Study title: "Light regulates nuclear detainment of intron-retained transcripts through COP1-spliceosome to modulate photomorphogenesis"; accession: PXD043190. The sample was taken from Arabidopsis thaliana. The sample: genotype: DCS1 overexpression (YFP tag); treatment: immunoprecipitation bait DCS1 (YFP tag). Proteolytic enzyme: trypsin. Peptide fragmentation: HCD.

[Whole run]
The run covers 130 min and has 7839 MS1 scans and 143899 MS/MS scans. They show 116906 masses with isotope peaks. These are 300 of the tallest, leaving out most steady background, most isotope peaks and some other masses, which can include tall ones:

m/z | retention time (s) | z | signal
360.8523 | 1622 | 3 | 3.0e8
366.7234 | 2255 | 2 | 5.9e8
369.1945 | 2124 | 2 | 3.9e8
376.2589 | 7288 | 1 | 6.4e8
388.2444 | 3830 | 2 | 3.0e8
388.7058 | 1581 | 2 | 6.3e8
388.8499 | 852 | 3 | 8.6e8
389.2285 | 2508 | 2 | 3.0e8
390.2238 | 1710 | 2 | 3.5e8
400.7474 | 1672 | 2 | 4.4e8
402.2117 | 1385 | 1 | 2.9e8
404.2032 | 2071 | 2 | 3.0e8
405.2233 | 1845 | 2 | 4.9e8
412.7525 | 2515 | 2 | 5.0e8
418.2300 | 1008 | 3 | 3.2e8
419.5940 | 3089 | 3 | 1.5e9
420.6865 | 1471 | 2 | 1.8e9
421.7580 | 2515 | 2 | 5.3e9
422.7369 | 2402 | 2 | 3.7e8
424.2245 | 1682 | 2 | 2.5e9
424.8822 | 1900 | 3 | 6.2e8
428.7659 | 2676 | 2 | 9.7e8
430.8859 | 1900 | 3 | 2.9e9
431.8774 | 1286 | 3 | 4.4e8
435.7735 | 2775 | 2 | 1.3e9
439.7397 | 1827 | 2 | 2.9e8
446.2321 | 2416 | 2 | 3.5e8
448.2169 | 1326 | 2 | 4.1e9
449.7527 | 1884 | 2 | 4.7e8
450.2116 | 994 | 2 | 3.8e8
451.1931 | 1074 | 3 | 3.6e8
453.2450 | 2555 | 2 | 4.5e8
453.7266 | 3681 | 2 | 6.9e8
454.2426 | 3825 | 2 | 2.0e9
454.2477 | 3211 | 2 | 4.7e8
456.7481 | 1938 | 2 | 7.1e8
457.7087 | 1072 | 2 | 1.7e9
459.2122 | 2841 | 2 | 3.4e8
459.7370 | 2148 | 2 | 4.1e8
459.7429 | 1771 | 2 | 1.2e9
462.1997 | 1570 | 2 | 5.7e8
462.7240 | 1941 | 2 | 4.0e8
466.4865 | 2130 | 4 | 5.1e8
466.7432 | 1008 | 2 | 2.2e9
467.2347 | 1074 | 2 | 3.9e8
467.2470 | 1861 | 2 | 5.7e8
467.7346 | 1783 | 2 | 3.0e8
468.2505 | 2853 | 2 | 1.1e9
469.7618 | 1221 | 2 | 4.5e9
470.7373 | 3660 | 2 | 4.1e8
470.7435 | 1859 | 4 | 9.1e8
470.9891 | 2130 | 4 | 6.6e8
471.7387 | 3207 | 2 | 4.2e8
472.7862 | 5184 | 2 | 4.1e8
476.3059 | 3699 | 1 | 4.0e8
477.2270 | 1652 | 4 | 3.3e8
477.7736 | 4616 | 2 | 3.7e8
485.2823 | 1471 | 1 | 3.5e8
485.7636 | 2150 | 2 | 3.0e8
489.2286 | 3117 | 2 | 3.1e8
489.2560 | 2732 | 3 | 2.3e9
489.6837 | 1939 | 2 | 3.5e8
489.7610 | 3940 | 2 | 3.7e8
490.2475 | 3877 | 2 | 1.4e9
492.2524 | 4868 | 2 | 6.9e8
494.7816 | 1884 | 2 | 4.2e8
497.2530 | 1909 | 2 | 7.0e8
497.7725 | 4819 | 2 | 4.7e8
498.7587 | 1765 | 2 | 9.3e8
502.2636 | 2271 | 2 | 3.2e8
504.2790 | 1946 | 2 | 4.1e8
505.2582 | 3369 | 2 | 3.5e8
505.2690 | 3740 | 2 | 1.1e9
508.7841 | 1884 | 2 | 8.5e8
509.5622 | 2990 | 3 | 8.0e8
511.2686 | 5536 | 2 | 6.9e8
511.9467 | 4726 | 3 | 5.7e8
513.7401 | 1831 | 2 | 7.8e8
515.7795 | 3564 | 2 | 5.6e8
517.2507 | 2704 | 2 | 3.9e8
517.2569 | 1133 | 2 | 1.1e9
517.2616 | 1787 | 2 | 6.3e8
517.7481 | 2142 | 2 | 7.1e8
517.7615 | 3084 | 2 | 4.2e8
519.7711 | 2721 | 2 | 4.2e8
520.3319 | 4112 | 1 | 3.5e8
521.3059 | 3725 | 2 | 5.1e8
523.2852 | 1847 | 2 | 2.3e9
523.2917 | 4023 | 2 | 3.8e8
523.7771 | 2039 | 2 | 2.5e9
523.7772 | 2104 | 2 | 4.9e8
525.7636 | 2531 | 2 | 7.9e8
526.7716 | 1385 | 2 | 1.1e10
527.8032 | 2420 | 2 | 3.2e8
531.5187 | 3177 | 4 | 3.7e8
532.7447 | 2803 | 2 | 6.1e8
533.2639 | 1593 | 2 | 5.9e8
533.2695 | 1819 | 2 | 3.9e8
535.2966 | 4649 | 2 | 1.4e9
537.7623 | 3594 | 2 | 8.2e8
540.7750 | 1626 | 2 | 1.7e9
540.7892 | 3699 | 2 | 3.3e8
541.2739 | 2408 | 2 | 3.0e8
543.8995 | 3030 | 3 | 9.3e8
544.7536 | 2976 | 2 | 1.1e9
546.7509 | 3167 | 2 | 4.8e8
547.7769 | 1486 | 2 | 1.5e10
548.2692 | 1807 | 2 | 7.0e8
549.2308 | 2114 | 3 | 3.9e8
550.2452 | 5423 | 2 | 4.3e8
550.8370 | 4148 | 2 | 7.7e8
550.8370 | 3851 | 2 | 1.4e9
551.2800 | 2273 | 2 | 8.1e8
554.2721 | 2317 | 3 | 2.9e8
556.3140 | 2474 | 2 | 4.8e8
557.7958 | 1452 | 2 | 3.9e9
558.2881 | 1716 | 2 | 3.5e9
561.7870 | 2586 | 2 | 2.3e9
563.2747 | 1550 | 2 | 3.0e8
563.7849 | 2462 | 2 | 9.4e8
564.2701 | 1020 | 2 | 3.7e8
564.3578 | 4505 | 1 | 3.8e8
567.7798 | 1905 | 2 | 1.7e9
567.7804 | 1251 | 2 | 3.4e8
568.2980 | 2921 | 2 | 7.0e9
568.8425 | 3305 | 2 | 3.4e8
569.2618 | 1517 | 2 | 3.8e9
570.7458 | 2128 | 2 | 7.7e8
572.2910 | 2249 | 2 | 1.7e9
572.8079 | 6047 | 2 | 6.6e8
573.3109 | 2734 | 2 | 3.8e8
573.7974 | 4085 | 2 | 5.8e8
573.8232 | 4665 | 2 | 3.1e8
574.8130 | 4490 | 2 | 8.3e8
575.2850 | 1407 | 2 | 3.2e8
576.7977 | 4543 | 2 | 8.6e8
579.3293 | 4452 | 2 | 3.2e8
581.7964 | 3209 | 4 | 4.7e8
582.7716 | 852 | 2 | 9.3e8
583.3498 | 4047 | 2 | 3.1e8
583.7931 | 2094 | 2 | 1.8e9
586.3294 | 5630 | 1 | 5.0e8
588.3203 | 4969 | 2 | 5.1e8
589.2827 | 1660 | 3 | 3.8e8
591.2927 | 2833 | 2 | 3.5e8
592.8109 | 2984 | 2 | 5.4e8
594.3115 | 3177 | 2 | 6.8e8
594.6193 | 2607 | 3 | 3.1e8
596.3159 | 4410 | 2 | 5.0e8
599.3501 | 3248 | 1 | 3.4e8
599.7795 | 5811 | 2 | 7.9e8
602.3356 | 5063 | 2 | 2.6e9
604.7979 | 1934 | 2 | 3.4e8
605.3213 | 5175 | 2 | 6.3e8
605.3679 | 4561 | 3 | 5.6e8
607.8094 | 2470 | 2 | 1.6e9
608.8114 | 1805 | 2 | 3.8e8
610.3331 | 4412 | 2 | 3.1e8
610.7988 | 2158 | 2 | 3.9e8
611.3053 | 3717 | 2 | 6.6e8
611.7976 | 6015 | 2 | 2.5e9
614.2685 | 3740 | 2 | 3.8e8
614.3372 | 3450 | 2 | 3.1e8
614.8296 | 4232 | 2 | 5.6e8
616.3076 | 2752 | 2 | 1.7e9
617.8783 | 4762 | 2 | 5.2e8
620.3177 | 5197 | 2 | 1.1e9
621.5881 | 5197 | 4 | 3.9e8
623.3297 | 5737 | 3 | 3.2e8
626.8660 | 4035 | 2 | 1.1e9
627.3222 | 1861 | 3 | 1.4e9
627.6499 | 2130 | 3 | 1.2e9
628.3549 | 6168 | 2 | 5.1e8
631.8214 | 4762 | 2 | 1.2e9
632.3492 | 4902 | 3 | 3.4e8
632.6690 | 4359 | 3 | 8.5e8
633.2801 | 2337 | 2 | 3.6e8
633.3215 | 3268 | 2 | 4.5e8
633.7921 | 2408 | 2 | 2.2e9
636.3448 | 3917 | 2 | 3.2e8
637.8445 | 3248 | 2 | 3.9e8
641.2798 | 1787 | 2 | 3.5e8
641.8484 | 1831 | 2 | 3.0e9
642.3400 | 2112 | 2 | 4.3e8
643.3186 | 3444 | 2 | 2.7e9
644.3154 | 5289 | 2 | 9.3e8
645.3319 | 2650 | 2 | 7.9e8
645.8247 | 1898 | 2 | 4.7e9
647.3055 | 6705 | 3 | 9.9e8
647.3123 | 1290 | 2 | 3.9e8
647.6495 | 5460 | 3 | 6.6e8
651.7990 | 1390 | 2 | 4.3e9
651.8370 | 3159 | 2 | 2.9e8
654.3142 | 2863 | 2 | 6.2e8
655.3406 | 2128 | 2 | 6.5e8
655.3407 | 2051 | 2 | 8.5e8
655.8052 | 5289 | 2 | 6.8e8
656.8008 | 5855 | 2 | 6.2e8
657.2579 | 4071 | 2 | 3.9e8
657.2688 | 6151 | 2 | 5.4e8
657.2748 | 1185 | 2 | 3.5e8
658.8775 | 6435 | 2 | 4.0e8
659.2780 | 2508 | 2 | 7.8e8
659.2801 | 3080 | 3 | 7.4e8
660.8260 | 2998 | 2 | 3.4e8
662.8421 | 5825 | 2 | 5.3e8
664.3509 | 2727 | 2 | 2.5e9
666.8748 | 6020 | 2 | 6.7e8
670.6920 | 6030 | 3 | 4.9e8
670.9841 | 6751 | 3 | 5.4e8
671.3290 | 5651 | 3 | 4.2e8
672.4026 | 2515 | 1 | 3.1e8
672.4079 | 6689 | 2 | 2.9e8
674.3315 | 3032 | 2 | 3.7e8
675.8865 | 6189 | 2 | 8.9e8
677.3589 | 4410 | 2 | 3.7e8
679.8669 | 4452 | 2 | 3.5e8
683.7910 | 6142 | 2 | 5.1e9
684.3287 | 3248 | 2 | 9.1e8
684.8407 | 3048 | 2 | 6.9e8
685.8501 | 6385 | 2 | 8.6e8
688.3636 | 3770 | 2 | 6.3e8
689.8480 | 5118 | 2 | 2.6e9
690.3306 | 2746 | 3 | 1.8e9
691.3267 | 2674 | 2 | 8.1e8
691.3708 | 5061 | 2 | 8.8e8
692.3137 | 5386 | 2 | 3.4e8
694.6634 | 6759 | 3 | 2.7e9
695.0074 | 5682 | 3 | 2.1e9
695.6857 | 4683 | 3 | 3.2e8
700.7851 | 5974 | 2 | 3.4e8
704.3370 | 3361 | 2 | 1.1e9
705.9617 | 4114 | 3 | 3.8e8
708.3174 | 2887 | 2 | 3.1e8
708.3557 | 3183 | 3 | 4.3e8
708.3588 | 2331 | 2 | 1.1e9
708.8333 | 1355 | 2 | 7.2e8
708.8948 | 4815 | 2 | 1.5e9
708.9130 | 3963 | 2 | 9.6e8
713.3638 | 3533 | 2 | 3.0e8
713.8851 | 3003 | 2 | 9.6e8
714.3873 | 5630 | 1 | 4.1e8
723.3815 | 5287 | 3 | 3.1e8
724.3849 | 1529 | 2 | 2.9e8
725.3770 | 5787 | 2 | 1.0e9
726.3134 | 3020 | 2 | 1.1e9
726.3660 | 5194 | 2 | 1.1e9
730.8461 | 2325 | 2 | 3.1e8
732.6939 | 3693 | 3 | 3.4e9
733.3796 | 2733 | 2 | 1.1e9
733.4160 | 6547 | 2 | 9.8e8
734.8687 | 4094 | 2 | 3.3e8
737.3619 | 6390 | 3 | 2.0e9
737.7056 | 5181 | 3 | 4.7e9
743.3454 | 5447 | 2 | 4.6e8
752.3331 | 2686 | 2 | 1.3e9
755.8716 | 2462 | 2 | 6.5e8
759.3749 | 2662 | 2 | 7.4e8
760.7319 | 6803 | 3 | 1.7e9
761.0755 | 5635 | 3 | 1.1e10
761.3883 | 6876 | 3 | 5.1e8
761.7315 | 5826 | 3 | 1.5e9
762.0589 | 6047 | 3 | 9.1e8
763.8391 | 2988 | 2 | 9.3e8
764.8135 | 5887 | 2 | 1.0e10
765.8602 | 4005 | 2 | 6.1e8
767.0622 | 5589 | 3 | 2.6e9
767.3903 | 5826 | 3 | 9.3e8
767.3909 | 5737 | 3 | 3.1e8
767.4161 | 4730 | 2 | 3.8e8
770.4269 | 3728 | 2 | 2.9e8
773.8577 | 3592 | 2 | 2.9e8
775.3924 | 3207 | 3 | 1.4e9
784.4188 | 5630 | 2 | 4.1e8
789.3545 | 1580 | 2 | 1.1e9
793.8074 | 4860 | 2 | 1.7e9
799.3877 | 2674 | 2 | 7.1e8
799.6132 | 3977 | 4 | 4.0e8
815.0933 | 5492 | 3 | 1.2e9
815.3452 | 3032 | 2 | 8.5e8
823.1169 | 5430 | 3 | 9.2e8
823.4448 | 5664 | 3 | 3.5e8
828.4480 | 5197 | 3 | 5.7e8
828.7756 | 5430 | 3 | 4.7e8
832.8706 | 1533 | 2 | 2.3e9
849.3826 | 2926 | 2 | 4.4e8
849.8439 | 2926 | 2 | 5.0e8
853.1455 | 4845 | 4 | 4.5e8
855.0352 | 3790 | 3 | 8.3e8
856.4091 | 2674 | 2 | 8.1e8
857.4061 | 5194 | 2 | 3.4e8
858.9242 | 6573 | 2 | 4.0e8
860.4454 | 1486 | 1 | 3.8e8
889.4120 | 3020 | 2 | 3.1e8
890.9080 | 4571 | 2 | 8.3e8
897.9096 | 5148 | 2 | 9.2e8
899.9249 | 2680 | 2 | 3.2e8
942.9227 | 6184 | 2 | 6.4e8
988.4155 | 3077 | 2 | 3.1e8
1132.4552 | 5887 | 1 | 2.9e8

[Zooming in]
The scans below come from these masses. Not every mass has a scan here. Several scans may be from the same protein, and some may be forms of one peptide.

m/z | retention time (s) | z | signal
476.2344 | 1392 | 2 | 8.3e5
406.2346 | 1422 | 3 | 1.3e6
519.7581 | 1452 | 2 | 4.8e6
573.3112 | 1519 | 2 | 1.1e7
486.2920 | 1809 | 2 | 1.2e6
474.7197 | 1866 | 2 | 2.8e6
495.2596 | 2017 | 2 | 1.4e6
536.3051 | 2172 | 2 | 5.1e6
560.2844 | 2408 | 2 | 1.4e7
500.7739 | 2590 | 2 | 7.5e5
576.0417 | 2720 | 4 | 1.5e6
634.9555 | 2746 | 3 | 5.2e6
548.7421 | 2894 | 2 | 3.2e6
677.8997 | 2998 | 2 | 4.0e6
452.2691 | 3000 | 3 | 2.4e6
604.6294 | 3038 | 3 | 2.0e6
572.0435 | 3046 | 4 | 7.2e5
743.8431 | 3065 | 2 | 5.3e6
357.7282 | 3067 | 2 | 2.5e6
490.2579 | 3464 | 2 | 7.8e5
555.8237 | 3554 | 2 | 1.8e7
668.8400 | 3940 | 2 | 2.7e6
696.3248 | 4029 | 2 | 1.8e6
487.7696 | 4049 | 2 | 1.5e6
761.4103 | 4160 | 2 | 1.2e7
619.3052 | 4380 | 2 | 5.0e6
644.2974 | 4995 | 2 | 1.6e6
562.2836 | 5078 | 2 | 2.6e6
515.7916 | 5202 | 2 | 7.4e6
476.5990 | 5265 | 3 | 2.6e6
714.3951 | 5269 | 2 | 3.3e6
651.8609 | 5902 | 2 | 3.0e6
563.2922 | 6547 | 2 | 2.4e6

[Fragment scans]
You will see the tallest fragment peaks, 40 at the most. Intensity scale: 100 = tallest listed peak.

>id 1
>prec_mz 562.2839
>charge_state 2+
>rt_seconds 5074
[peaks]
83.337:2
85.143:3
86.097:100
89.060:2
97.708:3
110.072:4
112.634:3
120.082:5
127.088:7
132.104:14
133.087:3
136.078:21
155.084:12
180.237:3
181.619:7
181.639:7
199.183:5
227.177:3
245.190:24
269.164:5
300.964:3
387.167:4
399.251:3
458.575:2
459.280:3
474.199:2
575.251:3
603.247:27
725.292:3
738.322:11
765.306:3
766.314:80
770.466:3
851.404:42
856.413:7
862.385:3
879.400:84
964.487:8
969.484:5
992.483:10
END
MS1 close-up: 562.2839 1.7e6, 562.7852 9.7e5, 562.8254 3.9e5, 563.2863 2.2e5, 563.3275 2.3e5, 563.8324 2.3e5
What it could be:
#1 RDDSEYLLL (high)
Annotated peaks: 86.097 Imm-L/I, 132.104 y1+, 136.078 Imm-Y, 227.177 y2-H2O+, 245.190 y2+, 387.167 b3+, 474.199 b4+, 575.251 a5+, 603.247 b5+, 738.322 a6+, 766.314 b6+, 851.404 a7+, 879.400 b7+, 964.487 a8+, 992.483 b8+

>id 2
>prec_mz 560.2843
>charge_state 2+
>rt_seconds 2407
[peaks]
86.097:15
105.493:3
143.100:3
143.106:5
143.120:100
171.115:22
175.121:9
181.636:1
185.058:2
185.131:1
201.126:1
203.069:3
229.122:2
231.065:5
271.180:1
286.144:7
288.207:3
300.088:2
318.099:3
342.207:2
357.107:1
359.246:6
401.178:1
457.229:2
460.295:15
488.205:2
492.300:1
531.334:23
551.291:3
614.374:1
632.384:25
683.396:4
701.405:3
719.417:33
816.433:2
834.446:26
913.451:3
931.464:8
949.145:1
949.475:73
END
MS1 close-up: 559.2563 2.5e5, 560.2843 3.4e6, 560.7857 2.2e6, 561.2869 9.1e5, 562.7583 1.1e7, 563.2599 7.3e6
What it could be:
#1 GIDDSTATALR (high)
Annotated peaks: 86.097 Imm-L/I, 143.120 a2+, 171.115 b2+, 175.121 y1+, 185.058 int DS-H2O, 185.131 int AL, 201.126 int ID-CO, 203.069 int DS, 229.122 int ID, 231.065 int DD, 271.180 y2-NH3+, 286.144 b3+, 288.207 y2+, 300.088 int DDS-H2O, 318.099 int DDS, 359.246 y3+, 401.178 b4+, 460.295 y4+, 488.205 b5+, 531.334 y5+, 551.291 prec-H2O++, 614.374 y6-H2O+, 632.384 y6+, 701.405 y7-H2O+, 719.417 y7+, 816.433 y8-H2O+, 834.446 y8+, 931.464 y9-H2O+, 949.475 y9+

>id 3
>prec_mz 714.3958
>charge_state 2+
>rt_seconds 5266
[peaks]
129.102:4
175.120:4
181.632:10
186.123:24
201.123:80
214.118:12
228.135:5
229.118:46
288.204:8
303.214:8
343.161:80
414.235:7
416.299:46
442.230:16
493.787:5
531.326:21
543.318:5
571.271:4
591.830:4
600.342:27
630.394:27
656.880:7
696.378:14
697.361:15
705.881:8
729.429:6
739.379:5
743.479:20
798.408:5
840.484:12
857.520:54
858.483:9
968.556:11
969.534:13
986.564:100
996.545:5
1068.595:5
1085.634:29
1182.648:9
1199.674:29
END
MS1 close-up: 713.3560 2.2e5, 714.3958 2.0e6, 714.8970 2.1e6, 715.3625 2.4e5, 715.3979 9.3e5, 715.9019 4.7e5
What it could be:
#1 DINVENLVDLRK (high)
Annotated peaks: 129.102 y1-H2O+, 186.123 int NV-CO, 201.123 a2+, 214.118 int NV, 228.135 int IN, 229.118 b2+, 303.214 y2+, 343.161 b3+, 414.235 a4+, 416.299 y3+, 442.230 b4+, 493.787 y8++, 531.326 y4+, 543.318 y9++, 571.271 b5+, 591.830 y10-NH3++, 600.342 y10++, 630.394 y5+, 656.880 y11++, 705.881 prec-NH3++, 743.479 y6+, 798.408 b7+, 857.520 y7+, 968.556 y8-H2O+, 969.534 y8-NH3+, 986.564 y8+, 1085.634 y9+, 1182.648 y10-NH3+, 1199.674 y10+

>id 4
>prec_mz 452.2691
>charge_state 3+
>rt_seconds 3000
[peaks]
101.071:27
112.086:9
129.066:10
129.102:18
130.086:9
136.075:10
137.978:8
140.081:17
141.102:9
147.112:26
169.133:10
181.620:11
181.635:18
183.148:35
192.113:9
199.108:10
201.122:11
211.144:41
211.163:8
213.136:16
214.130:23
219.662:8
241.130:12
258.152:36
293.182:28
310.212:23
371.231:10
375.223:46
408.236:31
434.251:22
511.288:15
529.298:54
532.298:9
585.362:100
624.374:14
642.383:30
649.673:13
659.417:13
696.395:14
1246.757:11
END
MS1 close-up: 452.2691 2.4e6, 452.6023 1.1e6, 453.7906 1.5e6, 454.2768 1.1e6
What it could be:
#1 KELTGLQPIVEK (high)
Annotated peaks: 101.071 Imm-Q, 129.102 y1-H2O+, 130.086 y1-NH3+, 147.112 y1+, 183.148 int PI-CO, 211.144 int PI, 293.182 y5++, 310.212 int PIV, 371.231 b3+, 375.223 y3+, 434.251 b8++, 511.288 b5-H2O+, 529.298 b5+, 585.362 y5+, 624.374 b6-H2O+, 642.383 b6+, 696.395 y6-NH3+

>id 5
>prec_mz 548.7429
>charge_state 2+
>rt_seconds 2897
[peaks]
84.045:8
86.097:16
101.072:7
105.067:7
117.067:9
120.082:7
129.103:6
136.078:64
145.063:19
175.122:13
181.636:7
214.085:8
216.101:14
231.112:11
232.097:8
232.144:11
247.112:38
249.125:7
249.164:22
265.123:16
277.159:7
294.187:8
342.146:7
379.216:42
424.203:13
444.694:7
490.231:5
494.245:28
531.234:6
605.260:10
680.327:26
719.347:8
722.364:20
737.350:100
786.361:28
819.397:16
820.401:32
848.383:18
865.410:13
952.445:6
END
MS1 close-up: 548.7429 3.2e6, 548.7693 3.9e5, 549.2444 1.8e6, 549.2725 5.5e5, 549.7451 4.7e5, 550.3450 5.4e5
What it could be:
#1 SGSQGWDFGR (high)
Annotated peaks: 84.045 Imm-Q-NH3, 101.072 Imm-Q, 117.067 a2+, 120.082 Imm-F, 145.063 b2+, 175.122 y1+, 214.085 b3-H2O+, 216.101 int SQ, 232.097 b3+, 232.144 y2+, 342.146 b4-H2O+, 379.216 y3+, 424.203 y7-H2O++, 494.245 y4+, 680.327 y5+, 737.350 y6+, 848.383 y7-NH3+, 865.410 y7+, 952.445 y8+

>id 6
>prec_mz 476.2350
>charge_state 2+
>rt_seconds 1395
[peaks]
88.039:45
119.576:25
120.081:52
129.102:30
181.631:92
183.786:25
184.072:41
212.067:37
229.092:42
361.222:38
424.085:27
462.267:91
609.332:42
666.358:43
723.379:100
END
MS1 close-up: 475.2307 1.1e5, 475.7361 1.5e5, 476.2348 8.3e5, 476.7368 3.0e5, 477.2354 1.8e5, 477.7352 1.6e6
What it could be:
#1 NNGGFTSVR (high)
Annotated peaks: 120.081 Imm-F, 212.067 b2-NH3+, 229.092 b2+, 361.222 y3+, 462.267 y4+, 609.332 y5+, 666.358 y6+, 723.379 y7+

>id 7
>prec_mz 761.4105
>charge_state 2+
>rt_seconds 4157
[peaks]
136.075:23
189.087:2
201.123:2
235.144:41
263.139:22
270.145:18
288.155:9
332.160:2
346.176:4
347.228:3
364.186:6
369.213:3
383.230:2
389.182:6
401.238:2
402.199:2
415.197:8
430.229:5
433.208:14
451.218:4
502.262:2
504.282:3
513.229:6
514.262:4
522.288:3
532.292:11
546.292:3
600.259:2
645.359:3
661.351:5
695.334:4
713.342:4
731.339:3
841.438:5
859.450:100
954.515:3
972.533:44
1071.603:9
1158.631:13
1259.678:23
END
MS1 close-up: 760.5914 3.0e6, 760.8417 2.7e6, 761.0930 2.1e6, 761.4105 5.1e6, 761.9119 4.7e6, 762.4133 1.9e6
What it could be:
#1 YVTSVLPTEGQSLK (high)
Annotated peaks: 136.075 Imm-Y, 189.087 int TS, 201.123 int VT, 235.144 a2+, 263.139 b2+, 270.145 int VTS-H2O, 288.155 int VTS, 346.176 b3-H2O+, 347.228 y3+, 364.186 b3+, 401.238 int TSVL, 430.229 y8++, 433.208 b4-H2O+, 451.218 b4+, 513.229 int PTEGQ, 600.259 int PTEGQS, 645.359 b6-H2O+, 661.351 y6+, 841.438 y8-H2O+, 859.450 y8+, 954.515 y9-H2O+, 972.533 y9+, 1071.603 y10+, 1158.631 y11+, 1259.678 y12+

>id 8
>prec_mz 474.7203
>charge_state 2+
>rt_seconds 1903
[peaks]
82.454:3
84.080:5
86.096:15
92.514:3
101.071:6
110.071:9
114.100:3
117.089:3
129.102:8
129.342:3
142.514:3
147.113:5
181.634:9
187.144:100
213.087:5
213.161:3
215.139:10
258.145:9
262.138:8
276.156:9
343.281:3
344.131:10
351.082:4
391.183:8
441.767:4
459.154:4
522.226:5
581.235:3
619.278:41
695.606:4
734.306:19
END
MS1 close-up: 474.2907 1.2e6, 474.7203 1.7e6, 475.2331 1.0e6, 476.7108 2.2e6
What it could be:
#1 TIDPMDEK (high)
Annotated peaks: 84.080 Imm-K-NH3, 86.096 Imm-L/I, 129.102 y1-H2O+, 147.113 y1+, 187.144 a2+, 213.087 int DP, 215.139 b2+, 258.145 y2-H2O+, 276.156 y2+, 344.131 int DPM, 391.183 y3+, 459.154 int DPMD, 522.226 y4+, 619.278 y5+, 734.306 y6+

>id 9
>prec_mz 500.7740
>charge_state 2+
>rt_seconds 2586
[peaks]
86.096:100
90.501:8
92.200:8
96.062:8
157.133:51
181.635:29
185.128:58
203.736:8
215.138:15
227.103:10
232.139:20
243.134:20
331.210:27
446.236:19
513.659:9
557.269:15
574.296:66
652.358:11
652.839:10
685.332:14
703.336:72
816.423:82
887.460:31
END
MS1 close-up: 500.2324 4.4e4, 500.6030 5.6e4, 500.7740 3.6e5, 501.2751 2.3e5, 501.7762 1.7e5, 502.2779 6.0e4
What it could be:
#1 LALEQDVGR (high)
Annotated peaks: 86.096 Imm-L/I, 157.133 a2+, 185.128 b2+, 215.138 int LE-CO, 232.139 y2+, 243.134 int LE, 331.210 y3+, 446.236 y4+, 557.269 y5-NH3+, 574.296 y5+, 685.332 y6-H2O+, 703.336 y6+, 816.423 y7+, 887.460 y8+

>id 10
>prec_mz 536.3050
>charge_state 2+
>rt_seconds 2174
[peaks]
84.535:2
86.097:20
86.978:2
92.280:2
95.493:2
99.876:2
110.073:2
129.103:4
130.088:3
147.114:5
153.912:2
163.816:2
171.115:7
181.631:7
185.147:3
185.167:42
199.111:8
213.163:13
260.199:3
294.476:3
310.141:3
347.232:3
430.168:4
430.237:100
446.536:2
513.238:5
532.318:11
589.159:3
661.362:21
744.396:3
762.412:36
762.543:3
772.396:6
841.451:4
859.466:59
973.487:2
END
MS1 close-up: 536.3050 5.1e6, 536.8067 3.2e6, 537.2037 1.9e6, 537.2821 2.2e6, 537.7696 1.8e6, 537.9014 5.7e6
Relative to scan 7, this peptide measures about 450.21 Da lighter. Recurring here: that scan's y3+, y6+, y8+ and y8++.
What it could be:
#1 VLPTEGQSLK (high)
Annotated peaks: 86.097 Imm-L/I, 129.103 y1-H2O+, 130.088 y1-NH3+, 147.114 y1+, 171.115 int PT-CO, 185.167 a2+, 199.111 int PT, 213.163 b2+, 260.199 y2+, 347.232 y3+, 430.237 y8++, 513.238 int PTEGQ, 532.318 y5+, 661.362 y6+, 744.396 y7-H2O+, 762.412 y7+, 841.451 y8-H2O+, 859.466 y8+

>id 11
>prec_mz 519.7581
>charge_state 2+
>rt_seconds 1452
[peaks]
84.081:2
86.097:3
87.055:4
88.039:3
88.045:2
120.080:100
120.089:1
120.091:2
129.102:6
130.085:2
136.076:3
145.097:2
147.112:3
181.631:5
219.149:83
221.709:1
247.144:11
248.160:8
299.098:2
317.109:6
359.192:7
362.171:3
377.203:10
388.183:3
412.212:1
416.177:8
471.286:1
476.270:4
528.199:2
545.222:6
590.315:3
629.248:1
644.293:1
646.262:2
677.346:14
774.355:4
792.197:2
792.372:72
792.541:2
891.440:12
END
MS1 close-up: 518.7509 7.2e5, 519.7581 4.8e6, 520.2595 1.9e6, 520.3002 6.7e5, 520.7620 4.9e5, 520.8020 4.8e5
What it could be:
#1 FVDSNVETK (high)
Annotated peaks: 84.081 Imm-K-NH3, 87.055 Imm-N, 88.039 Imm-D, 120.080 Imm-F, 129.102 y1-H2O+, 130.085 y1-NH3+, 147.112 y1+, 219.149 a2+, 247.144 b2+, 248.160 y2+, 299.098 int DSN-H2O, 317.109 int DSN, 359.192 y3-H2O+, 362.171 b3+, 377.203 y3+, 416.177 int VDSN, 476.270 y4+, 590.315 y5+, 677.346 y6+, 774.355 y7-H2O+, 792.372 y7+, 891.440 y8+

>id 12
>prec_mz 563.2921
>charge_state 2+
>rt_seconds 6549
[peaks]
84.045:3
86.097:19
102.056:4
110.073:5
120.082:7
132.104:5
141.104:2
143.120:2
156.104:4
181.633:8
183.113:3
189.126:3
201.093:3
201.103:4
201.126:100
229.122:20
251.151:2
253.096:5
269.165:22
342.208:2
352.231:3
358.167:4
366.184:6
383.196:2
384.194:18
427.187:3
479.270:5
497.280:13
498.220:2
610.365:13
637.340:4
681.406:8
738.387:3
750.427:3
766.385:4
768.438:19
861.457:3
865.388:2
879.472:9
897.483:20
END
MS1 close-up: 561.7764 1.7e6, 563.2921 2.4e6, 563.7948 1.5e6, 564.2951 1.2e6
What it could be:
#1 DIESALLDHL (high)
Annotated peaks: 84.045 Imm-E-H2O, 86.097 Imm-L/I, 102.056 Imm-E, 110.073 Imm-H, 132.104 y1+, 201.126 a2+, 229.122 b2+, 253.096 int DH, 269.165 y2+, 342.208 int LLD, 358.167 b3+, 366.184 y3-H2O+, 384.194 y3+, 427.187 b4-H2O+, 479.270 y4-H2O+, 497.280 y4+, 610.365 y5+, 681.406 y6+, 750.427 y7-H2O+, 768.438 y7+, 879.472 y8-H2O+, 897.483 y8+

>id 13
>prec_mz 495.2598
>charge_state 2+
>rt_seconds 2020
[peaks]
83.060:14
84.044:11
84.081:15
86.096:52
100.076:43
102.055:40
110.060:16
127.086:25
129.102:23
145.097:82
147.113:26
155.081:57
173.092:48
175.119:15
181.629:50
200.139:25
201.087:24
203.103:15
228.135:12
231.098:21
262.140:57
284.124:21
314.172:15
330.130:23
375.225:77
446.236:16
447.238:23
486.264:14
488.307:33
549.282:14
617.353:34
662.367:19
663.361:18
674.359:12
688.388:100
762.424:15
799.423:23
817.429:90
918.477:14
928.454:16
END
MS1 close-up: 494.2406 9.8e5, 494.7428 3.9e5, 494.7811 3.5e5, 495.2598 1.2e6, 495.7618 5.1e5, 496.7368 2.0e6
What it could be:
#1 ATEAEILDK (high)
Annotated peaks: 84.044 Imm-E-H2O, 84.081 Imm-K-NH3, 86.096 Imm-L/I, 102.055 Imm-E, 129.102 y1-H2O+, 145.097 a2+, 147.113 y1+, 155.081 b2-H2O+, 173.092 b2+, 201.087 int EA, 203.103 int TE-CO, 231.098 int TE, 262.140 y2+, 284.124 b3-H2O+, 314.172 int AEI, 330.130 int EAE, 375.225 y3+, 488.307 y4+, 617.353 y5+, 688.388 y6+, 799.423 y7-H2O+, 817.429 y7+, 918.477 y8+

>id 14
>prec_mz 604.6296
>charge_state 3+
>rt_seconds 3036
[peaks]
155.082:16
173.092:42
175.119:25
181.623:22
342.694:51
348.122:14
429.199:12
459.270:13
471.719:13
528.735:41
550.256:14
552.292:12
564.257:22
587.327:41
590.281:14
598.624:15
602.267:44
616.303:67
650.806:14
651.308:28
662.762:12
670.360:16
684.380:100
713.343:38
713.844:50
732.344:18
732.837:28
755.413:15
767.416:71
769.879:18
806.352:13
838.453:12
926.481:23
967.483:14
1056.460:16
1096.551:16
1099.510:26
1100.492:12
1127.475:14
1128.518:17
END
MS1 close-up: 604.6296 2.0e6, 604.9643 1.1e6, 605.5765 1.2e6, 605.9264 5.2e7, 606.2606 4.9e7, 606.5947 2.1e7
What it could be:
#1 ATEEVSVEEAPGLTSHR (fairly high)
Annotated peaks: 155.082 b2-H2O+, 173.092 b2+, 175.119 y1+, 429.199 int VEEA, 598.624 prec-H2O+++, 670.360 y6+, 767.416 y7+, 838.453 y8+

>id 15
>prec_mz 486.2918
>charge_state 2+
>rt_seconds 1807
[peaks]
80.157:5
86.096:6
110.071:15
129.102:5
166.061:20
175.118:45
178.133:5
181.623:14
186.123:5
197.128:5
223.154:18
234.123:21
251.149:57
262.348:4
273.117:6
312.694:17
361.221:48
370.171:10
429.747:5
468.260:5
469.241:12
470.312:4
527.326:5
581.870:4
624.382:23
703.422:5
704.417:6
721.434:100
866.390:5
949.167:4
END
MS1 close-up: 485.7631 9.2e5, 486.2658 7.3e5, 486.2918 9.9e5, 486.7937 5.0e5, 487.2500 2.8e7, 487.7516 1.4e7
What it could be:
#1 LHPPGPVVR (high)
Annotated peaks: 86.096 Imm-L/I, 110.071 Imm-H, 175.118 y1+, 197.128 int PV, 223.154 a2+, 251.149 b2+, 312.694 y6++, 361.221 y7++, 429.747 y8++, 470.312 y4+, 527.326 y5+, 624.382 y6+, 704.417 y7-NH3+, 721.434 y7+

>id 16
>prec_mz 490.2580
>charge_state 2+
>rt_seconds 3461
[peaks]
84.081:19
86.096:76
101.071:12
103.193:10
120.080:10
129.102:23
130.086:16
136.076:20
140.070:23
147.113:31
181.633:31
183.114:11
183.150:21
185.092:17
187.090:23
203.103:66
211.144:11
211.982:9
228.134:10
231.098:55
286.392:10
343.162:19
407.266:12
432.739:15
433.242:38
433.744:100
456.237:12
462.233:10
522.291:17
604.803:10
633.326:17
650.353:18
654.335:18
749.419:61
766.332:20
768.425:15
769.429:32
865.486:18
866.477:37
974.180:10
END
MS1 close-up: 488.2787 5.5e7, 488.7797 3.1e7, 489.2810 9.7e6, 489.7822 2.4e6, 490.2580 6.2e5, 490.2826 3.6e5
What it could be:
#1 TEVQDFIK (high)
Annotated peaks: 84.081 Imm-K-NH3, 86.096 Imm-L/I, 101.071 Imm-Q, 120.080 Imm-F, 129.102 y1-H2O+, 130.086 y1-NH3+, 147.113 y1+, 203.103 a2+, 231.098 b2+, 343.162 int VQD, 407.266 y3+, 522.291 y4+, 633.326 y5-NH3+, 650.353 y5+, 749.419 y6+

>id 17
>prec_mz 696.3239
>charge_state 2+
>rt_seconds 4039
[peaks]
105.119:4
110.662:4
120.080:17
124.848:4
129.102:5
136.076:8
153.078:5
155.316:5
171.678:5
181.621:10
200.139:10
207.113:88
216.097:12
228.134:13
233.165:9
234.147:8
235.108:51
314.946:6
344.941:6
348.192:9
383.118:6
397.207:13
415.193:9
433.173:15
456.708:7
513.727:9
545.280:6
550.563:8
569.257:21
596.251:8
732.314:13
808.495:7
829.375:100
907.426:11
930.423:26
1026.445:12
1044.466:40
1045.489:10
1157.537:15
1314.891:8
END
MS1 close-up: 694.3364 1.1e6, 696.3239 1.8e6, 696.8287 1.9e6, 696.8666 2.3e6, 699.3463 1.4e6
What it could be:
#1 SFINTPYGDYSK (high)
Annotated peaks: 120.080 Imm-F, 129.102 y1-H2O+, 136.076 Imm-Y, 200.139 int IN-CO, 207.113 a2+, 216.097 int NT, 228.134 int IN, 234.147 y2+, 235.108 b2+, 348.192 b3+, 397.207 y3+, 415.193 y7++, 433.173 int PYGD, 456.708 y8-H2O++, 513.727 y9-H2O++, 545.280 b5-H2O+, 569.257 y5+, 732.314 y6+, 829.375 y7+, 930.423 y8+, 1026.445 y9-H2O+, 1044.466 y9+, 1157.537 y10+

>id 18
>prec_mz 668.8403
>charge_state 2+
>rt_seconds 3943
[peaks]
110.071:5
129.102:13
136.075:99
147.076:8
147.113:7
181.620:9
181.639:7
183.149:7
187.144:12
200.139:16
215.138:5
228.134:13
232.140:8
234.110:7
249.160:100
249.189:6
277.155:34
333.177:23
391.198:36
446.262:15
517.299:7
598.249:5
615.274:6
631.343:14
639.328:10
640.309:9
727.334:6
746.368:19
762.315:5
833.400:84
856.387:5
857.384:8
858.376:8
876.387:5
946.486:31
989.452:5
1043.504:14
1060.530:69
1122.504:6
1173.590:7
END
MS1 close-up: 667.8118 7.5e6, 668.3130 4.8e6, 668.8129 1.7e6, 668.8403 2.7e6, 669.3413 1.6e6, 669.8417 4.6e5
What it could be:
#1 YLNLSDNALGEK (high)
Annotated peaks: 129.102 y1-H2O+, 136.075 Imm-Y, 147.113 y1+, 200.139 int LN-CO, 228.134 int LN, 249.160 a2+, 277.155 b2+, 333.177 y3+, 391.198 b3+, 446.262 y4+, 517.299 y5+, 631.343 y6+, 746.368 y7+, 833.400 y8+, 946.486 y9+, 1060.530 y10+

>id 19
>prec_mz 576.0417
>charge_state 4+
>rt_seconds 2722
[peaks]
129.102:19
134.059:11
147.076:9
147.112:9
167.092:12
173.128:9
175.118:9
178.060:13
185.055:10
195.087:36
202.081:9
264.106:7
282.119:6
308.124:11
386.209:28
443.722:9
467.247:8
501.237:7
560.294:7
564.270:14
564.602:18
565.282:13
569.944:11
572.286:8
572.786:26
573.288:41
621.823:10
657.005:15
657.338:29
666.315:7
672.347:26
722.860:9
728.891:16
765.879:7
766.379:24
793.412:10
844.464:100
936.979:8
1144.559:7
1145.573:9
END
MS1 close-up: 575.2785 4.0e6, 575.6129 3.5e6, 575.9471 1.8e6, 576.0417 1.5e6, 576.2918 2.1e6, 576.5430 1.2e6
What it could be:
#1 M[Oxidation]GKPGQTEITLKDDLPDRDR (high)
Annotated peaks: 175.118 y1+, 386.209 y6++, 443.722 y7++, 501.237 y8++, 565.282 y9++, 621.823 y10++, 657.005 y17+++, 657.338 y17+++ iso1, 672.347 y11++, 728.891 y12++, 765.879 b14++, 793.412 y13++

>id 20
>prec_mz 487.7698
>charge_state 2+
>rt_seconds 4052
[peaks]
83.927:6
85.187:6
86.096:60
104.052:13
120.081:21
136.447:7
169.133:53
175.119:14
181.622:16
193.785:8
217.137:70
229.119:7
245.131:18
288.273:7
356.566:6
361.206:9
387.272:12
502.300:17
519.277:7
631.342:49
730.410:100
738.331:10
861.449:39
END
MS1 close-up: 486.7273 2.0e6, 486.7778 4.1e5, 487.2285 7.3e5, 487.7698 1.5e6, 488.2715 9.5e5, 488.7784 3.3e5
What it could be:
#1 IMVEDIVR (high)
Annotated peaks: 86.096 Imm-L/I, 104.052 Imm-M, 175.119 y1+, 217.137 a2+, 229.119 int VE, 245.131 b2+, 387.272 y3+, 502.300 y4+, 631.342 y5+, 730.410 y6+, 861.449 y7+

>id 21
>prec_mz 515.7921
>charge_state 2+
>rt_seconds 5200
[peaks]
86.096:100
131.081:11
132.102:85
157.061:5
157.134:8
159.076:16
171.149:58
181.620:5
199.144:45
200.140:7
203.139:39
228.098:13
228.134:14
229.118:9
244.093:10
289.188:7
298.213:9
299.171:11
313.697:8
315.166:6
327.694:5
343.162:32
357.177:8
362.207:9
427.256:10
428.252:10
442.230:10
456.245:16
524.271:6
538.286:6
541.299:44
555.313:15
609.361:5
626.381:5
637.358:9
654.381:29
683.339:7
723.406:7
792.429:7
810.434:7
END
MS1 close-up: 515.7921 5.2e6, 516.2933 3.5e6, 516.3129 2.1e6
What it could be:
#1 VVVENISSAL (high)
Annotated peaks: 86.096 Imm-L/I, 131.081 int SA-CO, 132.102 y1+, 159.076 int SA, 171.149 a2+, 199.144 b2+, 200.140 int NI-CO, 203.139 y2+, 228.134 int NI, 229.118 int VE, 244.093 int EN, 298.213 b3+, 315.166 int NIS, 343.162 int VEN, 357.177 int ENI, 427.256 b4+, 442.230 int VVEN, 456.245 int VENI, 524.271 b5-NH3+, 541.299 b5+, 637.358 b6-NH3+, 654.381 b6+, 723.406 b7-H2O+, 810.434 b8-H2O+

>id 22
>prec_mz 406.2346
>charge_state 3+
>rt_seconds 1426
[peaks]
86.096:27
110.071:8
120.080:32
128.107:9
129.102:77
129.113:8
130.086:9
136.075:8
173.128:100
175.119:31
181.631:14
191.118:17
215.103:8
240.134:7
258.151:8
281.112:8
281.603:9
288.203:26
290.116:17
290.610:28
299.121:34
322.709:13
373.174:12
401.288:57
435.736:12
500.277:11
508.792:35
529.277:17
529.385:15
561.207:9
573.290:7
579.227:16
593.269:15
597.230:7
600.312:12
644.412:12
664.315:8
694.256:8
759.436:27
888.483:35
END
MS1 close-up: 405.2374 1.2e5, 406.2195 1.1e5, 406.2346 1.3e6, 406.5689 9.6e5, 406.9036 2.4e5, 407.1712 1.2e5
What it could be:
#1 SIKEDDKLIR (high)
Annotated peaks: 86.096 Imm-L/I, 129.113 Imm-R, 173.128 a2+, 175.119 y1+, 288.203 y2+, 322.709 y5++, 373.174 int KED, 401.288 y3+, 435.736 y7-H2O++, 500.277 y8-NH3++, 508.792 y8++, 529.385 y4+, 573.290 b5+, 644.412 y5+, 759.436 y6+, 888.483 y7+

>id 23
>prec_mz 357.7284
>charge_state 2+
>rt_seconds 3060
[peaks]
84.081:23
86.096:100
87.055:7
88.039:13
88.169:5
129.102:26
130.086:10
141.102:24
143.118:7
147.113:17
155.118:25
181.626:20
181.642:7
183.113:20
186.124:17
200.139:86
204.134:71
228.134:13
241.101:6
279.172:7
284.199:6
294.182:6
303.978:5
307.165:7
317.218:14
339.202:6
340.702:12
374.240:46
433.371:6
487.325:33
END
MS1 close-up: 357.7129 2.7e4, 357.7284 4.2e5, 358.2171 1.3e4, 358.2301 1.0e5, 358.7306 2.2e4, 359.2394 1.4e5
What it could be:
#1 NILGLGK (high)
Annotated peaks: 84.081 Imm-K-NH3, 86.096 Imm-L/I, 87.055 a1+, 129.102 y1-H2O+, 130.086 y1-NH3+, 147.113 y1+, 186.124 y2-H2O+, 200.139 a2+, 204.134 y2+, 228.134 b2+, 284.199 int ILG, 317.218 y3+, 374.240 y4+, 487.325 y5+

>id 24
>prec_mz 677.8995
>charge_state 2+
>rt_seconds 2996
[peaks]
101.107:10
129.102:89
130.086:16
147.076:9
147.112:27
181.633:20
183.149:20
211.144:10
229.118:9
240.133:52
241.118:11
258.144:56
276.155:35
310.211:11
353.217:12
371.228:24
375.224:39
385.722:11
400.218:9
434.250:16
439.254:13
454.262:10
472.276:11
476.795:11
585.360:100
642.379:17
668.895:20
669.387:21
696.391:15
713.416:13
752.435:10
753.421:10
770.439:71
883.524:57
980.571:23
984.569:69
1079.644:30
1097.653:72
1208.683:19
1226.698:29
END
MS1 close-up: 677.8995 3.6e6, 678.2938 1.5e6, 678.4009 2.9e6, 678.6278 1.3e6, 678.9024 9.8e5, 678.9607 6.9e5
Same neutral mass as scan 4, in a different charge state and at about the same time. The peaks in common include that scan's b3+, b6+, b8++, y1+, y3+ and y5+.
What it could be:
#1 KELTGLQPIVEK (high)
Annotated peaks: 101.107 a1+, 129.102 y1-H2O+, 130.086 y1-NH3+, 147.112 y1+, 183.149 int PI-CO, 211.144 int PI, 229.118 int VE, 240.133 b2-H2O+, 241.118 b2-NH3+, 258.144 b2+, 276.155 y2+, 310.211 int PIV, 353.217 b3-H2O+, 371.228 b3+, 375.224 y3+, 385.722 b7++, 400.218 int TGLQ, 434.250 b8++, 439.254 int PIVE, 454.262 b4-H2O+, 472.276 b4+, 585.360 y5+, 642.379 b6+, 668.895 prec-H2O++, 669.387 prec-NH3++, 696.391 y6-NH3+, 713.416 y6+, 752.435 b7-H2O+, 770.439 b7+, 883.524 y8+, 980.571 b9+, 984.569 y9+, 1079.644 b10+, 1097.653 y10+, 1208.683 b11+, 1226.698 y11+

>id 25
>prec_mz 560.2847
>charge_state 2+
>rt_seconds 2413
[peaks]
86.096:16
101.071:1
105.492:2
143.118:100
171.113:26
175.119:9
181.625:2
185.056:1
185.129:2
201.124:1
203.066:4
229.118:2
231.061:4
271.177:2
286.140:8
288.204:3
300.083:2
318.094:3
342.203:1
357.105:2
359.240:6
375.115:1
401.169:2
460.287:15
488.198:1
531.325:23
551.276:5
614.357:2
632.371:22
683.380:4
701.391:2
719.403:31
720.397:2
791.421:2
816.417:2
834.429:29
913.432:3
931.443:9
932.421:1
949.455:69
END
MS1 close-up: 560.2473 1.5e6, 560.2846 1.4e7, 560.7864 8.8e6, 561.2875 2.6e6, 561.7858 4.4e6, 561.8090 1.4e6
The same precursor as scan 2 and at about the same time. The peaks in common include scan 2's y2+, y3+, y4+, y5+, y6+, y7+, y8+ and y9+.
What it could be:
#1 GIDDSTATALR (high)
Annotated peaks: 86.096 Imm-L/I, 143.118 a2+, 171.113 b2+, 175.119 y1+, 185.056 int DS-H2O, 185.129 int AL, 201.124 int ID-CO, 203.066 int DS, 229.118 int ID, 231.061 int DD, 271.177 y2-NH3+, 286.140 b3+, 288.204 y2+, 300.083 int DDS-H2O, 318.094 int DDS, 359.240 y3+, 401.169 b4+, 460.287 y4+, 488.198 b5+, 531.325 y5+, 551.276 prec-H2O++, 614.357 y6-H2O+, 632.371 y6+, 701.391 y7-H2O+, 719.403 y7+, 816.417 y8-H2O+, 834.429 y8+, 931.443 y9-H2O+, 949.455 y9+

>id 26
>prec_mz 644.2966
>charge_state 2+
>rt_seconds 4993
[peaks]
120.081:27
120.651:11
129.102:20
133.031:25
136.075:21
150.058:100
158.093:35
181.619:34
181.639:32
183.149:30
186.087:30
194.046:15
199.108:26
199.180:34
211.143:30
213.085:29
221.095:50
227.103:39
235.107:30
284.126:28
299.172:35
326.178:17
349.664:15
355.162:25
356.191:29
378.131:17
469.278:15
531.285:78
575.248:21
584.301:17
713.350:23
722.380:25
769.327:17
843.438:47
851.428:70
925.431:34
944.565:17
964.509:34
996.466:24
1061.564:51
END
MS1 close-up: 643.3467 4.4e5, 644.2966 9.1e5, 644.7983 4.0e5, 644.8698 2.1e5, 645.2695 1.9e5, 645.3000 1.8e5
What it could be:
#1 NALGIDEPDAAAM (high)
Annotated peaks: 150.058 y1+, 158.093 a2+, 186.087 b2+, 221.095 y2+, 284.126 int PDA, 299.172 b3+, 355.162 int PDAA, 356.191 b4+, 469.278 b5+, 575.248 y6+, 584.301 b6+, 713.350 b7+, 925.431 b9+, 996.466 b10+

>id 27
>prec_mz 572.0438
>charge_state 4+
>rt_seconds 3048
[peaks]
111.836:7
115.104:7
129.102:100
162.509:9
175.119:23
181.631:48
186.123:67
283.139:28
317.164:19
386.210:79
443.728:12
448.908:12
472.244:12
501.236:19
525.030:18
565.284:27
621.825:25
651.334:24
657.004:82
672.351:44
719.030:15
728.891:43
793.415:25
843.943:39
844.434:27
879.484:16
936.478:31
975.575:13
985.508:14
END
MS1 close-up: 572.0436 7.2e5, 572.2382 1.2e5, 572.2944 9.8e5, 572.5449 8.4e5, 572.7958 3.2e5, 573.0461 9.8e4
Compared with scan 19, this peptide measures about 15.99 Da lighter. The peaks in common include scan 19's y7++, y8++, y9++, y10++, y11++, y12++, y13++ and y17+++.
What it could be:
#1 MGKPGQTEITLKDDLPDRDR (high)
Annotated peaks: 175.119 y1+, 186.123 int GK, 283.139 int PGQ, 317.164 b3+, 386.210 y6++, 443.728 y7++, 472.244 int QTEI, 501.236 y8++, 525.030 y18++++, 565.284 y9++, 621.825 y10++, 657.004 y17+++, 672.351 y11++, 728.891 y12++, 793.415 y13++, 843.943 y14++, 936.478 y16++

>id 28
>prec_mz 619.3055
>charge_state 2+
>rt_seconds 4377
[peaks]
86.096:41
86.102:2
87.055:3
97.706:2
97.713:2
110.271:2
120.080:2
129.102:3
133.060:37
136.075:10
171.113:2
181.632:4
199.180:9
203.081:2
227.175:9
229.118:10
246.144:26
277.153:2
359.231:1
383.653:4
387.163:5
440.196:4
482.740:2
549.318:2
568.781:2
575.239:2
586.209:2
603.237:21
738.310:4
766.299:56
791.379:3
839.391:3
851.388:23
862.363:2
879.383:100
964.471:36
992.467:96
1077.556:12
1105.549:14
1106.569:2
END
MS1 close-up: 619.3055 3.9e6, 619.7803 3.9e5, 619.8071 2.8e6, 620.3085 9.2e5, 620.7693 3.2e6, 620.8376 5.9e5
Relative to scan 1, the neutral mass is about 114.04 Da heavier. Recurring here: scan 1's b3+, b5+, b6+, b7+ and b8+. Shifted by that mass: that scan's y1+ to 246.144 (y2+ here), y2+ to 359.231 (y3+ here).
What it could be:
#1 RDDSEYLLLN (high)
Annotated peaks: 86.096 Imm-L/I, 87.055 Imm-N, 133.060 y1+, 136.075 Imm-Y, 199.180 int LL-CO, 227.175 int LL, 229.118 y2-NH3+, 246.144 y2+, 277.153 int YL, 359.231 y3+, 383.653 b6++, 387.163 b3+, 440.196 b7++, 575.239 a5+, 586.209 b5-NH3+, 603.237 b5+, 766.299 b6+, 851.388 a7+, 862.363 b7-NH3+, 879.383 b7+, 964.471 a8+, 992.467 b8+, 1077.556 a9+, 1105.549 b9+

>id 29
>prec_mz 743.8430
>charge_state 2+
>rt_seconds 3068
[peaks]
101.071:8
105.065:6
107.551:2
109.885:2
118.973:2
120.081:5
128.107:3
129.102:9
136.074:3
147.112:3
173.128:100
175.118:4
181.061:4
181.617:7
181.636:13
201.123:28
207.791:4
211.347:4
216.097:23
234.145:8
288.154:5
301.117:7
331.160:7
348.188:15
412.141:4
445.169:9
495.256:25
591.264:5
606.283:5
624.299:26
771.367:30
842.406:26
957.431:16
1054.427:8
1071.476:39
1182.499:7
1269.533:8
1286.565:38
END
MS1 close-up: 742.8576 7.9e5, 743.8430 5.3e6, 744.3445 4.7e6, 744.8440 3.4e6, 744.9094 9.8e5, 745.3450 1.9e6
What it could be:
#1 TVSQNDAFEFNSK (high)
Annotated peaks: 101.071 Imm-Q, 120.081 Imm-F, 129.102 y1-H2O+, 147.112 y1+, 173.128 a2+, 201.123 b2+, 216.097 int SQ, 234.145 y2+, 288.154 b3+, 301.117 int NDA, 331.160 y3-NH3+, 348.188 y3+, 445.169 int SQND, 495.256 y4+, 591.264 y10-H2O++, 606.283 y5-H2O+, 624.299 y5+, 771.367 y6+, 842.406 y7+, 957.431 y8+, 1071.476 y9+, 1182.499 y10-NH3+, 1269.533 y11-NH3+, 1286.565 y11+

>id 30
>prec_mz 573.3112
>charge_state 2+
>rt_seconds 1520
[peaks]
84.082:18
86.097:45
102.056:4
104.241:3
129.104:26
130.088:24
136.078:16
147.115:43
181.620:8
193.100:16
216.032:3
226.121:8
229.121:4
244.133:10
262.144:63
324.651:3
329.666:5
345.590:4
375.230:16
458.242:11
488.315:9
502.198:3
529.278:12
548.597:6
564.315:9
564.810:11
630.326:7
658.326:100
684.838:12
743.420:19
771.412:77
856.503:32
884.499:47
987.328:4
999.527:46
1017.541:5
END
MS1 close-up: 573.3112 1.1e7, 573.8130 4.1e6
Compared with scan 13, the neutral mass is about 156.10 Da heavier. Recurring here: that scan's y1+, y2+, y3+ and y4+.
What it could be:
#1 RATEAEILDK (high)
Annotated peaks: 84.082 Imm-K-NH3, 86.097 Imm-L/I, 102.056 Imm-E, 129.104 y1-H2O+, 130.088 y1-NH3+, 147.115 y1+, 229.121 int LD, 244.133 y2-H2O+, 262.144 y2+, 329.666 b6++, 375.230 y3+, 458.242 b4+, 488.315 y4+, 529.278 b5+, 564.315 prec-H2O++, 564.810 prec-NH3++, 630.326 a6+, 658.326 b6+, 743.420 a7+, 771.412 b7+, 856.503 a8+, 884.499 b8+, 999.527 b9+

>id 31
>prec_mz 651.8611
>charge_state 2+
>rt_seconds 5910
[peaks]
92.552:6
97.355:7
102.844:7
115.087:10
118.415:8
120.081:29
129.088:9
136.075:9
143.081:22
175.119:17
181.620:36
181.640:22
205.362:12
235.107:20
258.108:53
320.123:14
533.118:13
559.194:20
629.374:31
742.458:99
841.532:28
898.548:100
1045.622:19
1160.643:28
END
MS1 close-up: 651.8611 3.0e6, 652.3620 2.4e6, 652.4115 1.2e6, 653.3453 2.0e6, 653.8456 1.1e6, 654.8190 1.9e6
What it could be:
#1 AADFGVINNLIR (high)
Annotated peaks: 115.087 a2+, 120.081 Imm-F, 143.081 b2+, 175.119 y1+, 258.108 b3+, 320.123 int DFG, 629.374 y5+, 742.458 y6+, 841.532 y7+, 898.548 y8+, 1045.622 y9+, 1160.643 y10+

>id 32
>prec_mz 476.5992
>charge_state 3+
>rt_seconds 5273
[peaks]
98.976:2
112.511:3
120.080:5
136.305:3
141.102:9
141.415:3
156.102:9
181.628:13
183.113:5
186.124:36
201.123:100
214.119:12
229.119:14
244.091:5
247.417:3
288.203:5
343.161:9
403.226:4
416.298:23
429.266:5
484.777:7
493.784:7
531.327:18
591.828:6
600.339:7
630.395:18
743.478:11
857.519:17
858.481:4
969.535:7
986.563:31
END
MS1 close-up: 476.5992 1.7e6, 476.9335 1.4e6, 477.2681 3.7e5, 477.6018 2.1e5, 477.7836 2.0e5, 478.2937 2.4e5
Same neutral mass as scan 3, in a different charge state and at about the same time. The peaks in common include scan 3's y3+, y4+, y5+, y6+, y7+, y8+, y8++ and y10++.
What it could be:
#1 DINVENLVDLRK (high)
Annotated peaks: 186.124 int NV-CO, 201.123 a2+, 214.119 int NV, 229.119 b2+, 244.091 int EN, 343.161 b3+, 416.298 y3+, 429.266 y7++, 484.777 y8-H2O++, 493.784 y8++, 531.327 y4+, 591.828 y10-NH3++, 600.339 y10++, 630.395 y5+, 743.478 y6+, 857.519 y7+, 969.535 y8-NH3+, 986.563 y8+

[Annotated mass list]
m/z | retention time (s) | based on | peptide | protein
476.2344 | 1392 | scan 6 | NNGGFTSVR | NAD(P)-binding Rossmann-fold superfamily protein (F4JRN8)
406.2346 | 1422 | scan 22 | SIKEDDKLIR | Mitochondrial proton/calcium exchanger protein (A0A7G2EVE8)
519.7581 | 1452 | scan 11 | FVDSNVETK | CYP71B6
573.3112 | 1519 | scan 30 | RATEAEILDK | NAD(P)-binding Rossmann-fold superfamily protein (Q949S7)
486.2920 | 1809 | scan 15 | LHPPGPVVR | CYP705A5
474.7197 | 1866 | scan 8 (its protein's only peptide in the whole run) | TIDPMDEK | KCS20 (rests on one peptide)
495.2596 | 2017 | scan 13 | ATEAEILDK | NAD(P)-binding Rossmann-fold superfamily protein (Q949S7)
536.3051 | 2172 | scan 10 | VLPTEGQSLK | TIC110
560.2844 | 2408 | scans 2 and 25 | GIDDSTATALR | TIC110
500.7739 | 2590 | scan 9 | LALEQDVGR | ROPGAP6
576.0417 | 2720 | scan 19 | M[Oxidation]GKPGQTEITLKDDLPDRDR | TIC110
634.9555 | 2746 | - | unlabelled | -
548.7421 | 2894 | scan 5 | SGSQGWDFGR | NAD(P)-binding Rossmann-fold superfamily protein (F4JRN8)
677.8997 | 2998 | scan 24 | KELTGLQPIVEK | TIC110
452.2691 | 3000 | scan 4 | KELTGLQPIVEK | TIC110
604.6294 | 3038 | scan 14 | ATEEVSVEEAPGLTSHR | CYP71B6
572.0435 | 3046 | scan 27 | MGKPGQTEITLKDDLPDRDR | TIC110
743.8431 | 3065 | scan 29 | TVSQNDAFEFNSK | Cullin-1 (A0A7G2EVP4)
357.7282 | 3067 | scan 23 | NILGLGK | TIC110
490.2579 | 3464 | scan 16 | TEVQDFIK | ZW10
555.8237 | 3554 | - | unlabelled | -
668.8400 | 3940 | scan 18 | YLNLSDNALGEK | RANGAP1
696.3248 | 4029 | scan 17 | SFINTPYGDYSK | CYP705A5
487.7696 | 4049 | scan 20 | IMVEDIVR | Mitochondrial proton/calcium exchanger protein (A0A7G2EVE8)
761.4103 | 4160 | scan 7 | YVTSVLPTEGQSLK | TIC110
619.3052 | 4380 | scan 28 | RDDSEYLLLN | TIC110
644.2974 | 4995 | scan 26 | NALGIDEPDAAAM | TIC110
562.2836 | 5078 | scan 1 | RDDSEYLLL | TIC110
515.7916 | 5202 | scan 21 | VVVENISSAL | TIC110
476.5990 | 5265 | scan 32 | DINVENLVDLRK | TIC110
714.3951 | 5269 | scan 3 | DINVENLVDLRK | TIC110
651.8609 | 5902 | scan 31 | AADFGVINNLIR | NAD(P)-binding Rossmann-fold superfamily protein (Q949S7)
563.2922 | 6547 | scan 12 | DIESALLDHL | Cullin-1 (A0A7G2EVP4)

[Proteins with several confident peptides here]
- Scans 1, 2, 3, 4, 7, 10, 19, 21, 23, 24, 25, 26, 27, 28 and 32: 11 peptides of Protein TIC110, chloroplastic (TIC110, Q8LPR9). These scans cover residues 75-86, 196-209, 221-233, 315-326, 349-358, 453-459, 698-717, 746-755 and 988-998 of its 1016 residues.
- Scans 5 and 6: 2 peptides of NAD(P)-binding Rossmann-fold superfamily protein (At4g18810, F4JRN8). These scans cover residues 73-82 and 308-316 of its 627 residues.
- Scans 11 and 14: 2 peptides of Cytochrome P450 71B6 (CYP71B6, O65787). These scans cover residues 422-430 and 471-487 of its 503 residues.
- Scans 12 and 29: 2 peptides of Cullin-1 (AT9943_LOCUS14653, A0A7G2EVP4). These scans cover residues 628-640 and 894-903 of its 1007 residues.
- Scans 13, 30 and 31: 3 peptides of NAD(P)-binding Rossmann-fold superfamily protein (At5g15910, Q949S7). These scans cover residues 151-162 and 169-178 of its 269 residues.
- Scans 15 and 17: 2 peptides of Cytochrome P450 705A5 (CYP705A5, Q9FI39). These scans cover residues 125-136 and 373-381 of its 511 residues.
- Scans 20 and 22: 2 peptides of Mitochondrial proton/calcium exchanger protein (AT9943_LOCUS14071, A0A7G2EVE8). These scans cover residues 408-417 and 730-737 of its 755 residues.